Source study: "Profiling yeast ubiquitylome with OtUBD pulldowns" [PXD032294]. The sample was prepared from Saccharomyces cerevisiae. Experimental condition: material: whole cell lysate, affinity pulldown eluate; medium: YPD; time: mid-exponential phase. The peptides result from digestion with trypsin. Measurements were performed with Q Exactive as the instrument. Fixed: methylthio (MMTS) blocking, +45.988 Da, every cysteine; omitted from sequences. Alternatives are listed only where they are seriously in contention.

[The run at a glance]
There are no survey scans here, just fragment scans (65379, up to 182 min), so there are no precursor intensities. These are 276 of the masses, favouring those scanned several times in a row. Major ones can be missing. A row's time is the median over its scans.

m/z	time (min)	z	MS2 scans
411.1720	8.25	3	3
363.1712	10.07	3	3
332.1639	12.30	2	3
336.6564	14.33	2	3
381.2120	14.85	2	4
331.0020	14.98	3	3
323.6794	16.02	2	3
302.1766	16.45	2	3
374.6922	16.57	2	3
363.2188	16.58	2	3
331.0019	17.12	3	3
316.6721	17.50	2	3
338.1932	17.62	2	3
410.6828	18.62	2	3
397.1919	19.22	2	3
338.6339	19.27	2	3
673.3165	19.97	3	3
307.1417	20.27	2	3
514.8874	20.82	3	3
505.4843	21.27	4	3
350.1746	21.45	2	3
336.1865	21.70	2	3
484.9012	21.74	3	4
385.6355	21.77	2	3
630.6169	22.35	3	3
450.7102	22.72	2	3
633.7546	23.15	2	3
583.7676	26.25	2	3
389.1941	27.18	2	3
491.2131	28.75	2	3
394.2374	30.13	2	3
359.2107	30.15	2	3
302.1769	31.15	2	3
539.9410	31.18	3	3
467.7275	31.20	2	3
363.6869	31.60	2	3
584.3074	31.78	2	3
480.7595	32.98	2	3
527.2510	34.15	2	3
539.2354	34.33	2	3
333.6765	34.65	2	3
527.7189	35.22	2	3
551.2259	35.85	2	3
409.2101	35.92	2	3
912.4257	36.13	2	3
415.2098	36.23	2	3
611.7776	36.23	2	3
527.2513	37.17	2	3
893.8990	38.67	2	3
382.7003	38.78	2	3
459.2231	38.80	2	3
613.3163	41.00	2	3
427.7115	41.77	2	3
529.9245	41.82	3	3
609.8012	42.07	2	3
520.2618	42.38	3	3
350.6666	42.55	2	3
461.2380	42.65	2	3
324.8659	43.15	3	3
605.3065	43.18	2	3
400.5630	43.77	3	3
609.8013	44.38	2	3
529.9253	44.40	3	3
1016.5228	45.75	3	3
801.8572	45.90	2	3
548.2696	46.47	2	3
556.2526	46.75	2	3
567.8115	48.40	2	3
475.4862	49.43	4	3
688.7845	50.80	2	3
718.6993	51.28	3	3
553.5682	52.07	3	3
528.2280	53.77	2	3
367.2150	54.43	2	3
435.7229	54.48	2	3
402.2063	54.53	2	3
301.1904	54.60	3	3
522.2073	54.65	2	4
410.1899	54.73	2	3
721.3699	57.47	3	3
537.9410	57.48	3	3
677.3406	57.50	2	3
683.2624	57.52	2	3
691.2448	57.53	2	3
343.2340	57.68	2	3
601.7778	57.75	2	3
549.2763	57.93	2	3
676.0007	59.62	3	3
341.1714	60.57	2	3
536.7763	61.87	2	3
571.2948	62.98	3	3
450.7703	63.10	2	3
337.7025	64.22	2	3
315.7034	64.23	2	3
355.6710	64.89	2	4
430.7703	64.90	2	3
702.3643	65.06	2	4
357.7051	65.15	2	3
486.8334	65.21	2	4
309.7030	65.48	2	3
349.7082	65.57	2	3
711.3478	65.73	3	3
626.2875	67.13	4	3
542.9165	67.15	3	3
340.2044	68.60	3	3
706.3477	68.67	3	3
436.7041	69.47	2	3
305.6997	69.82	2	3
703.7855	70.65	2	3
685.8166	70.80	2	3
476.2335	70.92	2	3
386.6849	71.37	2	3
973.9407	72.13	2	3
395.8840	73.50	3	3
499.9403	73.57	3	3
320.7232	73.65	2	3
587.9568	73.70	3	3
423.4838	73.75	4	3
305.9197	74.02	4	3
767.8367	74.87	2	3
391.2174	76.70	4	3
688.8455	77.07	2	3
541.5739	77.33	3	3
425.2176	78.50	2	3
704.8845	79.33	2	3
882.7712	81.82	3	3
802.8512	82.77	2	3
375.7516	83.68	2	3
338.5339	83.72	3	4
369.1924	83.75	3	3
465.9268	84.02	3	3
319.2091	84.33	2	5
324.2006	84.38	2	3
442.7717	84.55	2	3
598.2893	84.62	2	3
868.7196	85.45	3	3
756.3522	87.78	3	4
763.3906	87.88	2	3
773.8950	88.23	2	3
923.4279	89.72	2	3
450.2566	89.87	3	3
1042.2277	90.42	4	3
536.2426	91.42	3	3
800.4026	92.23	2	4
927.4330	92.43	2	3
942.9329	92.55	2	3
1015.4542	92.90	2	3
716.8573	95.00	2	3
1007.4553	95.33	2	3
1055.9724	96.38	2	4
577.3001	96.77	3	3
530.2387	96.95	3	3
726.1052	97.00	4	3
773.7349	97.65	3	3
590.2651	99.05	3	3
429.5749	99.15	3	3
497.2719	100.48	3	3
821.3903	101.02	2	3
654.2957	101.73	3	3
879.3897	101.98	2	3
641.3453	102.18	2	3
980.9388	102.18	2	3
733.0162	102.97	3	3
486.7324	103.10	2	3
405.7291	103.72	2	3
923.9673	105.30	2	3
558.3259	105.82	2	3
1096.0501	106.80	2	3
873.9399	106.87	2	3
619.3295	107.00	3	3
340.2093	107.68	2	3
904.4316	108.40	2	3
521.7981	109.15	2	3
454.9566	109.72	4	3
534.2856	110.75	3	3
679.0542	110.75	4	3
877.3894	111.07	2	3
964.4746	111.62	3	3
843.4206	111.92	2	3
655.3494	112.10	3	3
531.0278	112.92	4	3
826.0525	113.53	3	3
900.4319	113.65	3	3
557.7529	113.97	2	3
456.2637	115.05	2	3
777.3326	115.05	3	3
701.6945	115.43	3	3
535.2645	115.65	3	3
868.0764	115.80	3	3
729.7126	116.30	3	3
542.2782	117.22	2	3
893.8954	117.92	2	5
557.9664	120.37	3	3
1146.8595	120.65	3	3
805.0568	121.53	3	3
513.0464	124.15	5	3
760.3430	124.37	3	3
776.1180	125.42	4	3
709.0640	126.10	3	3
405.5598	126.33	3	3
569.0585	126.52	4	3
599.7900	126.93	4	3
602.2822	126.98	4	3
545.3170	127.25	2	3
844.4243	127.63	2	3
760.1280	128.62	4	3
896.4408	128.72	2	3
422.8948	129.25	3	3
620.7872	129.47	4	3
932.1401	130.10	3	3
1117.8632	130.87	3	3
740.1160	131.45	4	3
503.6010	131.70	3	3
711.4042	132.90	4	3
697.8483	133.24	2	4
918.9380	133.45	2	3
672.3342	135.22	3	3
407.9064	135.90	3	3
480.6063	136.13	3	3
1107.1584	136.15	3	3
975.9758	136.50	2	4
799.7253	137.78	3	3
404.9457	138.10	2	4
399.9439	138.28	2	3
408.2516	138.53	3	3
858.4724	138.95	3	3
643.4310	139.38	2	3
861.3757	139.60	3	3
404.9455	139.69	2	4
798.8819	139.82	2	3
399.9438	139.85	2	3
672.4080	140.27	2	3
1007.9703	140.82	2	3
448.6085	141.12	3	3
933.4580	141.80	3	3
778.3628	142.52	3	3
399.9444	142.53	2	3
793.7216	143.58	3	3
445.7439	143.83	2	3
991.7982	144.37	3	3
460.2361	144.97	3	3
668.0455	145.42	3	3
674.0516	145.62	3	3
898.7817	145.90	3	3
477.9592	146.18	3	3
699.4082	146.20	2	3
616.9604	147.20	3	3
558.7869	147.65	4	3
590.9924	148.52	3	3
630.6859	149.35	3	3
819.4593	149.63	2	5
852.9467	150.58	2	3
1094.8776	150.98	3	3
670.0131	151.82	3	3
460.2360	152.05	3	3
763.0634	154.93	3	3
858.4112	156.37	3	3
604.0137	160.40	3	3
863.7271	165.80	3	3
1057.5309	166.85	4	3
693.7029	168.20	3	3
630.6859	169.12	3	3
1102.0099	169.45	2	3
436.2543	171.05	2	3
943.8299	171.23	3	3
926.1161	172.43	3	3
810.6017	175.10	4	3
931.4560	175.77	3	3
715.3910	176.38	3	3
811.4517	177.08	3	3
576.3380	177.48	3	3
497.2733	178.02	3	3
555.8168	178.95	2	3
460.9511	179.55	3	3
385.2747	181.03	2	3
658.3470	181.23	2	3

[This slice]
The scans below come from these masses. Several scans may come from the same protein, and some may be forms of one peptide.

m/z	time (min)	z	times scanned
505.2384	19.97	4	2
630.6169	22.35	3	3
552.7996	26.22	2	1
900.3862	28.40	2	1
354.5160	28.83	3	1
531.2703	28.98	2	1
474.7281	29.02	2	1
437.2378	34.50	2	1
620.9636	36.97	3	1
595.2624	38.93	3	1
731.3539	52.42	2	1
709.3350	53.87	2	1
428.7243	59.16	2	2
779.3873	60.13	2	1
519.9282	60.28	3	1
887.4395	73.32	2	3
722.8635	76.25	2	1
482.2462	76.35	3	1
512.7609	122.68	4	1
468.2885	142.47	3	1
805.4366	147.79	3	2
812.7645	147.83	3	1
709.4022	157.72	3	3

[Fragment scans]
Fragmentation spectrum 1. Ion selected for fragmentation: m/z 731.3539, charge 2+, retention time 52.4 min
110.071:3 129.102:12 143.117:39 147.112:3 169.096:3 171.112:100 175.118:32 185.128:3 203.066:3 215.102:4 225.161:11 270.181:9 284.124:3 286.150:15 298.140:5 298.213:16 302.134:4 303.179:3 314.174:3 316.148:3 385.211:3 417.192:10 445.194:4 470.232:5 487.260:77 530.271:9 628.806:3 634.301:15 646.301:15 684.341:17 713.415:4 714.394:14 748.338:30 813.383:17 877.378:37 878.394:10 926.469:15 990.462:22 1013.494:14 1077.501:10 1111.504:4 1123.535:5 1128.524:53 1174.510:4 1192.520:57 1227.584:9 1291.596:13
Top candidate: VAVN[Deamidated]SLENM[Oxidation]PSQR, very high
Protein: Protein LDB19 (LDB19, Q12502)
Ions assigned: y1 +R = 175.12, y2 +Q = 303.18, y4 +PS = 487.26, y5 +M[Oxidation] = 634.30, y6 +N = 748.34, y7 +E = 877.38, y8 +L = 990.46, y9 +S = 1077.50, y10 +N[Deamidated] = 1192.52, y11 +V = 1291.60, y11++ = 646.30, b2 +VA = 171.11, b3 +V = 270.18, b4 +N[Deamidated] = 385.21, y2-NH3 = 286.15, y4-NH3 = 470.23, y6-CH4SO = 684.34, y7-CH4SO = 813.38, y8-CH4SO = 926.47, y9-CH4SO = 1013.49, y10-CH4SO = 1128.52, y10-H2O = 1174.51, a2 = 143.12, int N[Deamidated]S = 203.07, int VN[Deamidated] = 215.10, int VN[Deamidated]S-H2O = 284.12, int N[Deamidated]SL-H2O = 298.14, int VN[Deamidated]S = 302.13, int N[Deamidated]SL = 316.15, int N[Deamidated]SLE = 445.19

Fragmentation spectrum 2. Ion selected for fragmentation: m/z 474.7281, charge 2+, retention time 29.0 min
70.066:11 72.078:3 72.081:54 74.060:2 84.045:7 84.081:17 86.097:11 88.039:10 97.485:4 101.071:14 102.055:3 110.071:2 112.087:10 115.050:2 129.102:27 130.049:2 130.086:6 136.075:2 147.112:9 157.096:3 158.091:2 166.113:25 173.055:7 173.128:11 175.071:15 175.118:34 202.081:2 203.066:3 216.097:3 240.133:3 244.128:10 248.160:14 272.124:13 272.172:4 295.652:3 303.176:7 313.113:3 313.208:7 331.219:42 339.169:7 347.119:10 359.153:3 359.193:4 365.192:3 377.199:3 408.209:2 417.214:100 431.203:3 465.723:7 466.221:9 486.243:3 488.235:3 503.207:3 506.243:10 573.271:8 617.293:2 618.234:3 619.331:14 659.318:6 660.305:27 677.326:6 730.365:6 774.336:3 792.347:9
Top candidate: DGVSSGDRR, very high
Protein: Protein LDB19 (LDB19, Q12502)
Ions assigned: y1 +R = 175.12, y2 +R = 331.22, y5++ +SGD = 295.65, y6 +S = 677.33, y6++ = 339.17, y8++ +GV = 417.21, b2 +DG = 173.06, b3 +V = 272.12, b4 +S = 359.15, b6 +SG = 503.21, b7 +D = 618.23, b8 +R = 774.34, y1-NH3 = 158.09, y2-H2O = 313.21, y4-NH3 = 486.24, y5-NH3 = 573.27, y6-H2O = 659.32, y6-NH3 = 660.31, y8-H2O++ = 408.21, a1 = 88.04, a3 = 244.13, parent-H2O++ = 465.72, int GV-CO = 129.10, int GV = 157.10, int SS = 175.07, int SSGD = 347.12, immonium V = 72.08, immonium R-NH3 = 112.09

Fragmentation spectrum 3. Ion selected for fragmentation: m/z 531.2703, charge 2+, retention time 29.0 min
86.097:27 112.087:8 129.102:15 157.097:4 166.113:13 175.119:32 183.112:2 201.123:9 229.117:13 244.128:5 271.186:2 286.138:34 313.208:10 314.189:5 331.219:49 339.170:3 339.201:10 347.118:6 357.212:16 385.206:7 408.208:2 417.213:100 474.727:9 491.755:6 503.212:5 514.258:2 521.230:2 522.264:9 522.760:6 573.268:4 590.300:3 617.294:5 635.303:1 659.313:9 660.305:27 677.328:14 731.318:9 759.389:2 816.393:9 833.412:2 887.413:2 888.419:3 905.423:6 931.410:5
Compared with scan 2, the neutral mass is about 113.08 Da heavier. Shared peaks include scan 2's y1, y2, y6, y6++ and y8++. Moved by the same mass: that scan's b2 to 286.14 (b3 here), b3 to 385.21 (b4 here), b7 to 731.32 (b8 here), b8 to 887.41 (b9 here).
Top candidate: LDGVSSGDRR, very high
Protein: Protein LDB19 (LDB19, Q12502)
Ions assigned: y1 +R = 175.12, y2 +R = 331.22, y5 +SGD = 590.30, y6 +S = 677.33, y6++ = 339.17, y8 +GV = 833.41, y8++ = 417.21, y9++ +D = 474.73, b2 +LD = 229.12, b3 +G = 286.14, b4 +V = 385.21, b8 = 731.32, b9 +R = 887.41, y2-H2O = 313.21, y2-NH3 = 314.19, y5-NH3 = 573.27, y6-H2O = 659.31, y6-NH3 = 660.31, y8-NH3 = 816.39, y8-H2O++ = 408.21, y9-NH3 = 931.41, a2 = 201.12, a4 = 357.21, parent-H2O++ = 522.26, parent-NH3++ = 522.76, int GV-CO = 129.10, int GV = 157.10, int GVS = 244.13, int SSGD = 347.12, immonium L/I = 86.10, immonium R-NH3 = 112.09, b9 isotope = 888.42

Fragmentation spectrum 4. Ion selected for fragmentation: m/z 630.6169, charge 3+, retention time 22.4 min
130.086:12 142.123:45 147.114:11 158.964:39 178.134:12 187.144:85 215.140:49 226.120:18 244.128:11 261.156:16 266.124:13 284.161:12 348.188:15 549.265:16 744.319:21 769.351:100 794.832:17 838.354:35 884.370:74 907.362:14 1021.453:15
Top candidate: LTSTHQSNHN[Deamidated]GYSNSNK, very high
Protein: Protein LDB19 (LDB19, Q12502)
Ions assigned: y1 +K = 147.11, y2 +N = 261.16, y3 +S = 348.19, y5 +SN = 549.27, y7 +GY = 769.35, y8 +N[Deamidated] = 884.37, y9 +H = 1021.45, y13++ = 744.32, y14++ +T = 794.83, y15++ +S = 838.35, b2 +LT = 215.14, y1-NH3 = 130.09, y2-NH3 = 244.13, b3-H2O = 284.16, a2 = 187.14, int HQ = 266.12

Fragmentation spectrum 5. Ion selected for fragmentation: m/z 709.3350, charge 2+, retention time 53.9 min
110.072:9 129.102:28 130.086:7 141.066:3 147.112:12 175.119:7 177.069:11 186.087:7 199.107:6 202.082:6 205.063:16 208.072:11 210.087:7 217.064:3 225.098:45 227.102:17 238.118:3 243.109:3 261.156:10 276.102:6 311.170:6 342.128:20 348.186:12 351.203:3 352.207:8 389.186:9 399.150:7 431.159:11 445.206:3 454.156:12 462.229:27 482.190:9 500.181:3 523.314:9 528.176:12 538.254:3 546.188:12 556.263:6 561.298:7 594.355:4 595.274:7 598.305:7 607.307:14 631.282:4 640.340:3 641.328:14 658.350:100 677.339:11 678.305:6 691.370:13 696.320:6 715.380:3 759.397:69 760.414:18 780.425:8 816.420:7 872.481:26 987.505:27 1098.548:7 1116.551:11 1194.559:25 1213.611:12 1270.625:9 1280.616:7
Top candidate: M[Oxidation]GPEDITPVNSNK, very high
Protein: Protein LDB19 (LDB19, Q12502)
Ions assigned: y1 +K = 147.11, y2 +N = 261.16, y3 +S = 348.19, y4 +N = 462.23, y5 +V = 561.30, y6 +P = 658.35, y7 +T = 759.40, y8 +I = 872.48, y9 +D = 987.51, y10 +E = 1116.55, y11 +P = 1213.61, y11++ = 607.31, y12 +G = 1270.63, b2 +M[Oxidation]G = 205.06, b4 +PE = 431.16, b5 +D = 546.19, y1-H2O = 129.10, y1-NH3 = 130.09, y4-NH3 = 445.21, y6-H2O = 640.34, y6-NH3 = 641.33, y10-H2O = 1098.55, y11-H2O++ = 598.31, b2-CH4SO = 141.07, b3-CH4SO = 238.12, b5-CH4SO = 482.19, b5-H2O = 528.18, b6-CH4SO = 595.27, b7-CH4SO = 696.32, a2 = 177.07, int TP = 199.11, int NS = 202.08, int PE = 227.10, int PVN = 311.17, int PED = 342.13, int GPED = 399.15, int PEDIT = 556.26

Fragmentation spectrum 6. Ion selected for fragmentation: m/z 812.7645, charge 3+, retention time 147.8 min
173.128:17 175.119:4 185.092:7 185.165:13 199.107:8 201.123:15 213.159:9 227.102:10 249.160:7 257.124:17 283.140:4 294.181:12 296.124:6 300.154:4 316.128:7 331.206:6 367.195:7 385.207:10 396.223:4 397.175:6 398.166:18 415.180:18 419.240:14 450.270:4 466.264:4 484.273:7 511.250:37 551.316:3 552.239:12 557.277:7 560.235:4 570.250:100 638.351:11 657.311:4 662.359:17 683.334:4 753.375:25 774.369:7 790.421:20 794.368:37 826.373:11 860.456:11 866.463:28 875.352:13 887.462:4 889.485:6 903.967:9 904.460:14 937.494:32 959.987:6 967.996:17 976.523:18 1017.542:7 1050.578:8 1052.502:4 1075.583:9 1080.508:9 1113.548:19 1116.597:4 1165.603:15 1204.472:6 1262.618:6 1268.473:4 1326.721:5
Top candidate: SLTTVQSPPLESVVSVQGSVPFR with a sodium ion in place of a proton (+21.982 Da) (unlocalised), high
Protein: Protein LDB19 (LDB19, Q12502)
Ions assigned: y1 +R = 175.12, y3 +PF = 419.24, y6 +GSV = 662.36, y7 +Q = 790.42, y8 +V = 889.49, y9 +S = 976.52, y10 +V = 1075.58, y16++ = 860.46, y17++ +S = 903.97, y18++ +Q = 968.00, y19++ +V = 1017.54, b2 +SL = 201.12, b12 = 1262.62, b4-H2O = 385.21, b5-H2O = 484.27, a2 = 173.13

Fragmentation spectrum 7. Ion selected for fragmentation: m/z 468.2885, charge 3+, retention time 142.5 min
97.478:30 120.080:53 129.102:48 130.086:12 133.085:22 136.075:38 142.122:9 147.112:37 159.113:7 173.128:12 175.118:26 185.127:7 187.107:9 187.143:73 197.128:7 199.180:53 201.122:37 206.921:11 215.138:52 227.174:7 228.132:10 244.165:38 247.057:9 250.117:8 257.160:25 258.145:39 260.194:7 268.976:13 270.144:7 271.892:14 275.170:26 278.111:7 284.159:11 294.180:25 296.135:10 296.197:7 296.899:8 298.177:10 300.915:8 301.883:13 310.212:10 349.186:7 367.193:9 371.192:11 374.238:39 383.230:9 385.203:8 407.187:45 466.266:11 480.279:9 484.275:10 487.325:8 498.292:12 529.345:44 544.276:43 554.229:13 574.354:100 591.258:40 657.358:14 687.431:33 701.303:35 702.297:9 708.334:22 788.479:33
Top candidate: ITITSVTLSLVQK, very high
Protein: Protein LDB19 (LDB19, Q12502)
Ions assigned: y1 +K = 147.11, y2 +Q = 275.17, y3 +V = 374.24, y4 +L = 487.33, y4++ = 244.17, y5 +S = 574.35, y6 +L = 687.43, y7 +T = 788.48, b2 +IT = 215.14, y1-H2O = 129.10, y1-NH3 = 130.09, y2-H2O = 257.16, y2-NH3 = 258.15, b2-H2O = 197.13, b3-H2O = 310.21, b5-H2O = 498.29, a2 = 187.14

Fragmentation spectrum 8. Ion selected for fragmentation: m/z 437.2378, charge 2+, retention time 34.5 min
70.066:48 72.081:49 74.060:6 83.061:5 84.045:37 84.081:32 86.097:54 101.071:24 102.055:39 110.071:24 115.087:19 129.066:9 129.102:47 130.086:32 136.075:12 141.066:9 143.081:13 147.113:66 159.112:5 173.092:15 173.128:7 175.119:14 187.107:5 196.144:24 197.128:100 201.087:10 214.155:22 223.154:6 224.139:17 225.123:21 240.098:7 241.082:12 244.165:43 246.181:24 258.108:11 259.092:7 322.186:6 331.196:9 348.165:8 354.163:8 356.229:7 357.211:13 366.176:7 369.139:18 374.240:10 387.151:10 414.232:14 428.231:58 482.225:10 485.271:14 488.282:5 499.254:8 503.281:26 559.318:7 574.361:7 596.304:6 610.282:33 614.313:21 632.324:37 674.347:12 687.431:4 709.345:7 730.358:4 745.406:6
Top candidate: QLEEQVK, very high
Protein: Protein LDB19 (LDB19, Q12502)
Ions assigned: y1 +K = 147.11, y2 +V = 246.18, y3 +Q = 374.24, y4 +E = 503.28, y5 +E = 632.32, y6 +L = 745.41, y1-H2O = 129.10, y1-NH3 = 130.09, y3-H2O = 356.23, y3-NH3 = 357.21, y4-H2O = 485.27, y5-H2O = 614.31, b2-H2O = 224.14, b2-NH3 = 225.12, b3-NH3 = 354.16, b4-H2O = 482.23, b5-H2O = 610.28, b6-H2O = 709.35, a1 = 101.07, a2 = 214.16, parent-H2O++ = 428.23, int EQ-H2O = 240.10, int EE-H2O = 241.08, int EQ = 258.11, int EE = 259.09, int EEQ-H2O = 369.14, int EEQ = 387.15, immonium V = 72.08, immonium E-H2O = 84.05, immonium K-NH3 = 84.08, immonium L/I = 86.10, immonium E = 102.06

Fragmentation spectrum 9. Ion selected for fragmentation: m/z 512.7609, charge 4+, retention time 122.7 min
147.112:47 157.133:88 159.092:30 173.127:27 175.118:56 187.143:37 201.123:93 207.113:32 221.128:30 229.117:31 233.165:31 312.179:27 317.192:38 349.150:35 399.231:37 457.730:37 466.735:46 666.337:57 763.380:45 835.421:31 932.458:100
Top candidate: unidentified

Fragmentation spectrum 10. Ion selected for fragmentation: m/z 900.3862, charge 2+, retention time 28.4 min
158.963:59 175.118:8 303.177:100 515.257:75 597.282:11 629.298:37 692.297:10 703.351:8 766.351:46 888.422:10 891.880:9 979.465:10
Top candidate: ETNNNTM[Oxidation]NVHNPDQR, high
Protein: Protein LDB19 (LDB19, Q12502)
Ions assigned: y1 +R = 175.12, y2 +Q = 303.18, y4 +PD = 515.26, y5 +N = 629.30, y6 +H = 766.35, y8 +NV = 979.47, parent-NH3++ = 891.88

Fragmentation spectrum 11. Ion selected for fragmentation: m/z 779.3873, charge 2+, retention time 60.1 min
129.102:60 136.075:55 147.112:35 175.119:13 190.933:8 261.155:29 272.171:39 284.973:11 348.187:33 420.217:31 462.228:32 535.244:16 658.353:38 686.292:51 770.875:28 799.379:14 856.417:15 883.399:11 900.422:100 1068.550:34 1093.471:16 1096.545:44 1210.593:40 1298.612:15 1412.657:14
Relative to scan 5, the neutral mass is about 140.10 Da heavier. The peaks in common include that scan's y1, y2, y3, y4 and y6. Shifted by that mass: that scan's b5 to 686.29 (b6 here).
Top candidate: RMGPEDITPVNSNK, very high
Protein: Protein LDB19 (LDB19, Q12502)
Ions assigned: y1 +K = 147.11, y2 +N = 261.16, y3 +S = 348.19, y4 +N = 462.23, y6 +PV = 658.35, b6 = 686.29, b7 +I = 799.38, b8 +T = 900.42, b10 +PV = 1096.55, b11 +N = 1210.59, y1-H2O = 129.10, b8-NH3 = 883.40, a10 = 1068.55, parent-NH3++ = 770.88

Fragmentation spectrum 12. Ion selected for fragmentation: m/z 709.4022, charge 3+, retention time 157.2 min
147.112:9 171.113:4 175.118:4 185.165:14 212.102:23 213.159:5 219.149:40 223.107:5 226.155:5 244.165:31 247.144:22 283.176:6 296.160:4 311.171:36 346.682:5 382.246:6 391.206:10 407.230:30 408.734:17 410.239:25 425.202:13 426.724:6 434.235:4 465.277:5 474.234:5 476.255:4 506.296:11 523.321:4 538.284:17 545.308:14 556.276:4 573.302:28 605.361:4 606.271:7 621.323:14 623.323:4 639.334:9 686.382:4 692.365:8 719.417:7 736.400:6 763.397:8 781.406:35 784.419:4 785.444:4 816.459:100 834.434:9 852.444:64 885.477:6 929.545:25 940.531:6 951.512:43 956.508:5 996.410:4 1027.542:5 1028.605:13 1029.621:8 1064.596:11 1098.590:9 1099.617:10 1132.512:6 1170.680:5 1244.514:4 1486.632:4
Top candidate: VFPPTELTAAAVLPNVVYPK, very high
Protein: Protein LDB19 (LDB19, Q12502)
Ions assigned: y1 +K = 147.11, y2 +P = 244.17, y3 +Y = 407.23, y4 +V = 506.30, y5 +V = 605.36, y6 +N = 719.42, y7 +P = 816.46, y7++ = 408.73, y8 +L = 929.55, y8++ = 465.28, y9 +V = 1028.61, y11 +AA = 1170.68, y18++ = 940.53, b2 +VF = 247.14, b7 = 784.42, b8 +T = 885.48, b9 +A = 956.51, b10 +A = 1027.54, b11 +A = 1098.59, y2-H2O = 226.16, a2 = 219.15, int AV = 171.11, int VL-CO = 185.17, int PN = 212.10, int VL = 213.16, int PPT = 296.16, int PNV = 311.17, int PNVV = 410.24, int PPTE = 425.20, int PPTEL = 538.28, int PNVVY = 573.30, int PPTELT = 639.33

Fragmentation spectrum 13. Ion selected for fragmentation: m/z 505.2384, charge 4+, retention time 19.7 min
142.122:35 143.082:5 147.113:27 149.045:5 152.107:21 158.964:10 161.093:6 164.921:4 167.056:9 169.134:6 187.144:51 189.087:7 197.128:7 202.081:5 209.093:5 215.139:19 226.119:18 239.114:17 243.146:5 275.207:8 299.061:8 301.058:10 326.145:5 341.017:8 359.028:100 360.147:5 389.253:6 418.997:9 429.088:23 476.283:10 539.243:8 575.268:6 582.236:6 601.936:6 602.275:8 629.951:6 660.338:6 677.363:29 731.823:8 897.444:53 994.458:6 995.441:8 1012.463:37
Against scan 4, this peptide measures about 128.10 Da heavier. Shared peaks include scan 4's b2 and y1. Moved by the same mass: scan 4's y2 to 389.25 (y3 here), y3 to 476.28 (y4 here), y5 to 677.36 (y6 here), y7 to 897.44 (y8 here), y8 to 1012.46 (y9 here).
Top candidate: LTSTHQSNHN[Deamidated]GYSNSNKK, very high
Protein: Protein LDB19 (LDB19, Q12502)
Ions assigned: y1 +K = 147.11, y2 +K = 275.21, y3 +N = 389.25, y4 +S = 476.28, y6 +SN = 677.36, y8 +GY = 897.44, y9 +N[Deamidated] = 1012.46, y10++ +H = 575.27, y14+++ = 539.24, y16+++ +ST = 601.94, b2 +LT = 215.14, y6-NH3 = 660.34, y9-H2O = 994.46, y9-NH3 = 995.44, b2-H2O = 197.13, a2 = 187.14, int TS-CO = 161.09, int TS = 189.09, int SN = 202.08, int TH = 239.11, int NK = 243.15, int STH = 326.15, y16+++ isotope = 602.28

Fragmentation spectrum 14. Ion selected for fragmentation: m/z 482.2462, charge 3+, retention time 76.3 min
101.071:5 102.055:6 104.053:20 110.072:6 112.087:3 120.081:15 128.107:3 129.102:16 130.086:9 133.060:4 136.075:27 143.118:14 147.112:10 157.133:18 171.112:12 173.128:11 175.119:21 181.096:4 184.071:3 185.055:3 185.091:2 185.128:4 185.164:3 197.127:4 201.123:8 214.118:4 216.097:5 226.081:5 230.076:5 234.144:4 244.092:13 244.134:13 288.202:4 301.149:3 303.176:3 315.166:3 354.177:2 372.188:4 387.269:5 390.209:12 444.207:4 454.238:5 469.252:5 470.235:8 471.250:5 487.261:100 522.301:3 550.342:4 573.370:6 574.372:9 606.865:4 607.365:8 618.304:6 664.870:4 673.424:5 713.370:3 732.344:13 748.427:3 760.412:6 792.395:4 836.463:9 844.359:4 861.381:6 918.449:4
Compared with scan 1, the neutral mass is about 16.98 Da lighter. The peaks in common include scan 1's b2, y1, y2 and y4.
Top candidate: VAVNSLENMPSQR, very high
Protein: Protein LDB19 (LDB19, Q12502)
Ions assigned: y1 +R = 175.12, y2 +Q = 303.18, y3 +S = 390.21, y4 +P = 487.26, y4++ = 244.13, y5 +M = 618.30, y6 +N = 732.34, y7 +E = 861.38, b2 +VA = 171.11, b5 +VNS = 471.25, y4-H2O = 469.25, y4-NH3 = 470.24, y7-NH3 = 844.36, a2 = 143.12, int SL-CO = 173.13, int PS = 185.09, int SL = 201.12, int VN = 214.12, int SQ = 216.10, int EN-H2O = 226.08, int EN = 244.09, int VNS = 301.15, int NSL = 315.17, int AVNS = 372.19, int NSLE = 444.21, immonium Q = 101.07, immonium E = 102.06, immonium M = 104.05, immonium R-NH3 = 112.09

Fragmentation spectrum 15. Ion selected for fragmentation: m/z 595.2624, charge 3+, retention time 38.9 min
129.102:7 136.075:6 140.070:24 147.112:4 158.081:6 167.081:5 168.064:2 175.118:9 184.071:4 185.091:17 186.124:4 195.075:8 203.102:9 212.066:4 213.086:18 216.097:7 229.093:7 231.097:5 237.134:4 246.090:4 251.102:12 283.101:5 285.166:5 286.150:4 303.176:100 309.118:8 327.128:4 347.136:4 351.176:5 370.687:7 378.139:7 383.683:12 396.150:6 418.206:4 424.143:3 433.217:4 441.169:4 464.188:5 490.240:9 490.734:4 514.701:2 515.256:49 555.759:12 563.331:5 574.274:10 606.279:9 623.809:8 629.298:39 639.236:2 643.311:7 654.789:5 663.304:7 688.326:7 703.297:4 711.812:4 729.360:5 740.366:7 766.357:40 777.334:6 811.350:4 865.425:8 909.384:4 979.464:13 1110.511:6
Compared with scan 10, the neutral mass is about 15.99 Da lighter. Shared peaks include that scan's y1, y2, y4, y5, y6 and y8.
Top candidate: ETNNNTMNVHNPDQR, very high
Protein: Protein LDB19 (LDB19, Q12502)
Ions assigned: y1 +R = 175.12, y2 +Q = 303.18, y3 +D = 418.21, y4 +P = 515.26, y5 +N = 629.30, y6 +H = 766.36, y6++ = 383.68, y7 +V = 865.43, y7++ = 433.22, y8 +N = 979.46, y8++ = 490.24, y9 +M = 1110.51, y9++ = 555.76, y10++ +T = 606.28, y11++ +N = 663.30, y13++ +NN = 777.33, b2 +ET = 231.10, y2-H2O = 285.17, y2-NH3 = 286.15, y11-NH3++ = 654.79, y12-NH3++ = 711.81, b2-H2O = 213.09, b3-H2O = 327.13, b4-H2O = 441.17, a2 = 203.10, int TN = 216.10, int NN = 229.09, int VH = 237.13, int MN = 246.09, int NTM = 347.14, int NVH = 351.18, int HNPD = 464.19

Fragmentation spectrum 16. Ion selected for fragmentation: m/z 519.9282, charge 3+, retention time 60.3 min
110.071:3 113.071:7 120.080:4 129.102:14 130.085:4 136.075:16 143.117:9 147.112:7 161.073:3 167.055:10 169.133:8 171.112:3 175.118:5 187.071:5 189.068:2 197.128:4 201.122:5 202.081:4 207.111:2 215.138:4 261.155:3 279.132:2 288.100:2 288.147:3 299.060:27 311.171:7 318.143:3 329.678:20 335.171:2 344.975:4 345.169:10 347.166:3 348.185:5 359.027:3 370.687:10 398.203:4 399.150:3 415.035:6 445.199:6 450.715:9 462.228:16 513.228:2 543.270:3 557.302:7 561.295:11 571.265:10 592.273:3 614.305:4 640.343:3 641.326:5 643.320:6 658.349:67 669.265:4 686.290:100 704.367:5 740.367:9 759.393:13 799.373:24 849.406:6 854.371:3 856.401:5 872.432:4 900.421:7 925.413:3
Same neutral mass as scan 11, in a different charge state and at about the same time. The peaks in common include that scan's b6, b7, b8, y1, y2, y3, y4 and y6.
Top candidate: RMGPEDITPVNSNK, very high
Protein: Protein LDB19 (LDB19, Q12502)
Ions assigned: y1 +K = 147.11, y2 +N = 261.16, y3 +S = 348.19, y4 +N = 462.23, y5 +V = 561.30, y6 +P = 658.35, y6++ = 329.68, y7 +T = 759.39, b2 +RM = 288.15, b3 +G = 345.17, b5 +PE = 571.27, b6 +D = 686.29, b7 +I = 799.37, b8 +T = 900.42, b8++ = 450.72, y1-H2O = 129.10, y1-NH3 = 130.09, y4-NH3 = 445.20, y6-H2O = 640.34, y6-NH3 = 641.33, b6-NH3 = 669.27, a5 = 543.27, a8 = 872.43, int MG-CO = 161.07, int PV-CO = 169.13, int MG = 189.07, int PV = 197.13, int NS = 202.08, int IT = 215.14, int PVN = 311.17, int PVNS = 398.20, int GPED = 399.15

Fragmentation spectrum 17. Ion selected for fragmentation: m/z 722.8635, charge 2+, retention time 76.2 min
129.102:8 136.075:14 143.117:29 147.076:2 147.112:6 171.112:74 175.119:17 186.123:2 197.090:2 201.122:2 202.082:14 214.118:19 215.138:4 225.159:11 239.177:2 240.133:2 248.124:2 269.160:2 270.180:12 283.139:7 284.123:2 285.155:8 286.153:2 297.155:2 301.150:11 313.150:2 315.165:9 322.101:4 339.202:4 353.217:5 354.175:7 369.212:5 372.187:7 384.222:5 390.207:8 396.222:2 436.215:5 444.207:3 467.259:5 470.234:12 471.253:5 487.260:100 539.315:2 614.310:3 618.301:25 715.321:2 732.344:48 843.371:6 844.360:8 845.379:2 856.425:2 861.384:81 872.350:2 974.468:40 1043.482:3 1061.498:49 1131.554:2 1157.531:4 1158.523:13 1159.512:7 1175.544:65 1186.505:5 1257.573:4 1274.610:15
Same neutral mass as scan 14, at another charge and at about the same time. Recurring here: that scan's b2, b5, y1, y3, y4, y5, y6 and y7.
Top candidate: VAVNSLENMPSQR, very high
Protein: Protein LDB19 (LDB19, Q12502)
Ions assigned: y1 +R = 175.12, y3 +SQ = 390.21, y4 +P = 487.26, y5 +M = 618.30, y6 +N = 732.34, y7 +E = 861.38, y8 +L = 974.47, y9 +S = 1061.50, y10 +N = 1175.54, y11 +V = 1274.61, b2 +VA = 171.11, b3 +V = 270.18, b4 +N = 384.22, b5 +S = 471.25, y2-NH3 = 286.15, y4-NH3 = 470.23, y6-NH3 = 715.32, y7-H2O = 843.37, y7-NH3 = 844.36, y9-H2O = 1043.48, y10-H2O = 1157.53, y10-NH3 = 1158.52, y11-NH3 = 1257.57, a2 = 143.12, int VN-CO = 186.12, int SL = 201.12, int NS = 202.08, int VN = 214.12, int VNS-H2O = 283.14, int AVN = 285.16, int NSL-H2O = 297.16, int VNS = 301.15, int PSQ = 313.15, int NSL = 315.17, int AVNS = 372.19, int NSLE = 444.21

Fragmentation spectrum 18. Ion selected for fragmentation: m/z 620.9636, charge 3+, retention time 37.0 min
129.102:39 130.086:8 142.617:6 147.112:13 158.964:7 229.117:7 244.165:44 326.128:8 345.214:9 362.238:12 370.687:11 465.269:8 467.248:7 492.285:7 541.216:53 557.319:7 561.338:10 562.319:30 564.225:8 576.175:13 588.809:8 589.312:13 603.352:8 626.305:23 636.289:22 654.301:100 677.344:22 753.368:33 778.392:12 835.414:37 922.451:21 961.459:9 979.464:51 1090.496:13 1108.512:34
Top candidate: MGHSGAIVEGSGTDAESKK, very high
Protein: Succinate--CoA ligase [ADP-forming] subunit alpha, mitochondrial (LSC1, P53598)
Ions assigned: y1 +K = 147.11, y3 +SK = 362.24, y5 +AE = 562.32, y6 +D = 677.34, y7 +T = 778.39, y8 +G = 835.41, y9 +S = 922.45, y10 +G = 979.46, y11 +E = 1108.51, b3 +MGH = 326.13, b6 +SGA = 541.22, b7 +I = 654.30, b8 +V = 753.37, y1-H2O = 129.10, y1-NH3 = 130.09, y3-NH3 = 345.21, y10-H2O = 961.46, y11-H2O = 1090.50, b7-H2O = 636.29, a7 = 626.31, int VE = 229.12

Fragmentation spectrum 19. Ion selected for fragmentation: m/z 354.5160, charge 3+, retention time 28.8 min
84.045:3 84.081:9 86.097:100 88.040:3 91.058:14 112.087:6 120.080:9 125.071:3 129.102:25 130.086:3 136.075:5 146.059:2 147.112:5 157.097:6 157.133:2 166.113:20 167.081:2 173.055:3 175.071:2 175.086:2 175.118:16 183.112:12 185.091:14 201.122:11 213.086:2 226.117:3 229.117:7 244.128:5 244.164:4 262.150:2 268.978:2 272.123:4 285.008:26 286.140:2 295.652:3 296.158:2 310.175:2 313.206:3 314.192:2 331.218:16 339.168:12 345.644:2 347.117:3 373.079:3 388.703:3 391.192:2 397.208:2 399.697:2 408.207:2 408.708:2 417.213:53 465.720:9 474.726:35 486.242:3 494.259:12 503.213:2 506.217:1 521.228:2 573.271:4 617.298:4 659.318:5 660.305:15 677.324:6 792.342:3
Same neutral mass as scan 3, in a different charge state and at about the same time. Shared peaks include scan 3's b2, b3, y1, y2, y6, y6++, y8++ and y9++.
Top candidate: LDGVSSGDRR, very high
Protein: Protein LDB19 (LDB19, Q12502)
Ions assigned: y1 +R = 175.12, y2 +R = 331.22, y2++ = 166.11, y5++ +SGD = 295.65, y6 +S = 677.32, y6++ = 339.17, y7++ +V = 388.70, y8++ +G = 417.21, y9++ +D = 474.73, b2 +LD = 229.12, b3 +G = 286.14, y2-H2O = 313.21, y2-NH3 = 314.19, y4-NH3 = 486.24, y5-NH3 = 573.27, y6-H2O = 659.32, y6-NH3 = 660.31, y8-H2O++ = 408.21, y9-H2O++ = 465.72, a2 = 201.12, int GV-CO = 129.10, int GV = 157.10, int DG = 173.06, int SS = 175.07, int GVS-H2O = 226.12, int GVS = 244.13, int DGV = 272.12, int SSGD = 347.12, immonium L/I = 86.10, immonium D = 88.04, immonium R-NH3 = 112.09, y8-H2O++ isotope = 408.71

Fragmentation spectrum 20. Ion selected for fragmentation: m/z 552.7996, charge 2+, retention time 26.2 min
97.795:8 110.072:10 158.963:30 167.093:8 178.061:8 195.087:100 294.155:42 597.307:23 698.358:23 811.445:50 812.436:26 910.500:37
Top candidate: GHVLTPHSTR, high
Protein: Protein LDB19 (LDB19, Q12502)
Ions assigned: y5 = 597.31, y6 +T = 698.36, y7 +L = 811.45, y8 +V = 910.50, b2 +GH = 195.09, b3 +V = 294.16, a2 = 167.09, immonium H = 110.07

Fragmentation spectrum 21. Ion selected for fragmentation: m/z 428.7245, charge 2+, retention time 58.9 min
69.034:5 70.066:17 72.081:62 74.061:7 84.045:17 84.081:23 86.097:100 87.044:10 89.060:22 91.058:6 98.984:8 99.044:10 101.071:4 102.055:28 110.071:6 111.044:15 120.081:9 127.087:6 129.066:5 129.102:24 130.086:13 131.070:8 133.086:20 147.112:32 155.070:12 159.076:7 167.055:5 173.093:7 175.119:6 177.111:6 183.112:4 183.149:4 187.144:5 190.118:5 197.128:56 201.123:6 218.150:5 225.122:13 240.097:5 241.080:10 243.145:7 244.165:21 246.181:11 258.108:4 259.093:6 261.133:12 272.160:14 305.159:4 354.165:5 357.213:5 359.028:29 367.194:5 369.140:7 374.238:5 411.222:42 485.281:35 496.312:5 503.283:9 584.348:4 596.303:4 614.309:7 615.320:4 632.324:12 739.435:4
Against scan 8, this peptide measures about 17.03 Da lighter. Shared peaks include scan 8's y1, y2, y3, y4 and y5.
Top candidate: [Gln->pyro-Glu]-QLEEQVK, very high
Protein: Protein LDB19 (LDB19, Q12502)
Ions assigned: y1 +K = 147.11, y2 +V = 246.18, y3 +Q = 374.24, y4 +E = 503.28, y5 +E = 632.32, b2 +[Gln->pyro-Glu]-QL = 225.12, b3 +E = 354.17, y1-H2O = 129.10, y1-NH3 = 130.09, y3-NH3 = 357.21, y5-H2O = 614.31, a1 = 84.05, a2 = 197.13, int EQ-H2O = 240.10, int EE-H2O = 241.08, int EQ = 258.11, int EE = 259.09, immonium V = 72.08, immonium K-NH3 = 84.08, immonium L/I = 86.10, immonium Q = 101.07, immonium E = 102.06

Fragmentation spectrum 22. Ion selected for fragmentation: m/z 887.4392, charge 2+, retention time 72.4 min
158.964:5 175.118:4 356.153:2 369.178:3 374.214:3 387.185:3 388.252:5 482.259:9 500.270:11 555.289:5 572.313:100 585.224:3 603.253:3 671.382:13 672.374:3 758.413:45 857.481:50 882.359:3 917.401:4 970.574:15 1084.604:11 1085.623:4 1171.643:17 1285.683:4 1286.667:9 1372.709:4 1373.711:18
Top candidate: ASN[Deamidated]GASNSNIVSVPTGAAR, moderate / ASNGASN[Deamidated]SNIVSVPTGAAR, very low
The doubt is over which residue is modified.
Protein: Protein LDB19 (LDB19, Q12502)
Ions assigned, taking the likeliest candidate: y1 +R = 175.12, y4 +GAA = 374.21, y6 +PT = 572.31, y7 +V = 671.38, y8 +S = 758.41, y9 +V = 857.48, y10 +I = 970.57, y11 +N = 1084.60, y12 +S = 1171.64, y13 +N = 1285.68, y14 +S = 1372.71, b10 = 917.40, y6-NH3 = 555.29, b7-H2O = 585.22

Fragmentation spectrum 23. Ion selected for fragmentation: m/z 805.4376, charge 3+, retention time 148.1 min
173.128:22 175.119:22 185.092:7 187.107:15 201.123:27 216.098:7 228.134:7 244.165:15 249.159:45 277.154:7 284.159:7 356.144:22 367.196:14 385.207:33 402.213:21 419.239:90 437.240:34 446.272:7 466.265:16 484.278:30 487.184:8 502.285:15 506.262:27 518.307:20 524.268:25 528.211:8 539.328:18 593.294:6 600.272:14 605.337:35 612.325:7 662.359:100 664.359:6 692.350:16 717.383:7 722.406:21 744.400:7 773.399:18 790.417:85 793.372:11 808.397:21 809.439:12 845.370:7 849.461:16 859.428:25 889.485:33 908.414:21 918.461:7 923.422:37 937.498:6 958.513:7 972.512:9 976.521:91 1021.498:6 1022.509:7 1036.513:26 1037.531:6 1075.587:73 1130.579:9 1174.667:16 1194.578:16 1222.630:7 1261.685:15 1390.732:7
Compared with scan 6, the neutral mass is about 21.98 Da lighter. Shared peaks include that scan's b2, y1, y3, y6, y7, y8, y9 and y10. Shifted by that mass, divided by the ion's charge: scan 6's y16++ to 849.46.
Top candidate: SLTTVQSPPLESVVSVQGSVPFR, very high
Protein: Protein LDB19 (LDB19, Q12502)
Ions assigned: y1 +R = 175.12, y3 +PF = 419.24, y4 +V = 518.31, y5 +S = 605.34, y6 +G = 662.36, y7 +Q = 790.42, y8 +V = 889.49, y9 +S = 976.52, y10 +V = 1075.59, y12 +SV = 1261.69, y13 +E = 1390.73, y16++ +PPL = 849.46, b2 +SL = 201.12, b5 +TTV = 502.29, y3-NH3 = 402.21, y7-NH3 = 773.40, y9-H2O = 958.51, b3-H2O = 284.16, b4-H2O = 385.21, b5-H2O = 484.28, b12-H2O = 1222.63, a2 = 173.13, int SP = 185.09, int SV = 187.11, int QS = 216.10, int VQ = 228.13, int PPLE = 437.24, int PPLES = 524.27

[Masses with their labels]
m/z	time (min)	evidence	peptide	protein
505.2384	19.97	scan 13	LTSTHQSNHN[Deamidated]GYSNSNKK	LDB19
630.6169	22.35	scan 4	LTSTHQSNHN[Deamidated]GYSNSNK	LDB19
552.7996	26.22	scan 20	GHVLTPHSTR	LDB19
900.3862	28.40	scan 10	ETNNNTM[Oxidation]NVHNPDQR	LDB19
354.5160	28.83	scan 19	LDGVSSGDRR	LDB19
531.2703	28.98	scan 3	LDGVSSGDRR	LDB19
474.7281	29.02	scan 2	DGVSSGDRR	LDB19
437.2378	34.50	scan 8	QLEEQVK	LDB19
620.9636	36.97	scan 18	MGHSGAIVEGSGTDAESKK	LSC1
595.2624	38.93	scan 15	ETNNNTMNVHNPDQR	LDB19
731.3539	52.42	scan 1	VAVN[Deamidated]SLENM[Oxidation]PSQR	LDB19
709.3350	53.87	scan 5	M[Oxidation]GPEDITPVNSNK	LDB19
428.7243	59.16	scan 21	[Gln->pyro-Glu]-QLEEQVK	LDB19
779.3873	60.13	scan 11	RMGPEDITPVNSNK	LDB19
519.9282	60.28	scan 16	RMGPEDITPVNSNK	LDB19
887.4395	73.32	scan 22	ASN[Deamidated]GASNSNIVSVPTGAAR (site uncertain)	LDB19
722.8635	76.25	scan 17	VAVNSLENMPSQR	LDB19
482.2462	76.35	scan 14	VAVNSLENMPSQR	LDB19
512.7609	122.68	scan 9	unassigned	-
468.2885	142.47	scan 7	ITITSVTLSLVQK	LDB19
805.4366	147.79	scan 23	SLTTVQSPPLESVVSVQGSVPFR	LDB19
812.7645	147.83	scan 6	SLTTVQSPPLESVVSVQGSVPFR plus a sodium ion in place of a proton (+21.982 Da), site not determined	LDB19
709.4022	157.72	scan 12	VFPPTELTAAAVLPNVVYPK	LDB19

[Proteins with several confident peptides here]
- Scans 1, 2, 3, 4, 5, 6, 7, 8, 10, 11, 12, 13, 14, 15, 16, 17, 19, 20, 21, 22 and 23: 14 peptides of Protein LDB19 (LDB19, Q12502). These scans cover residues 6-23, 139-151, 281-300, 309-318, 348-354, 380-392, 580-594, 612-625, 635-653 and 768-800 of its 818 residues.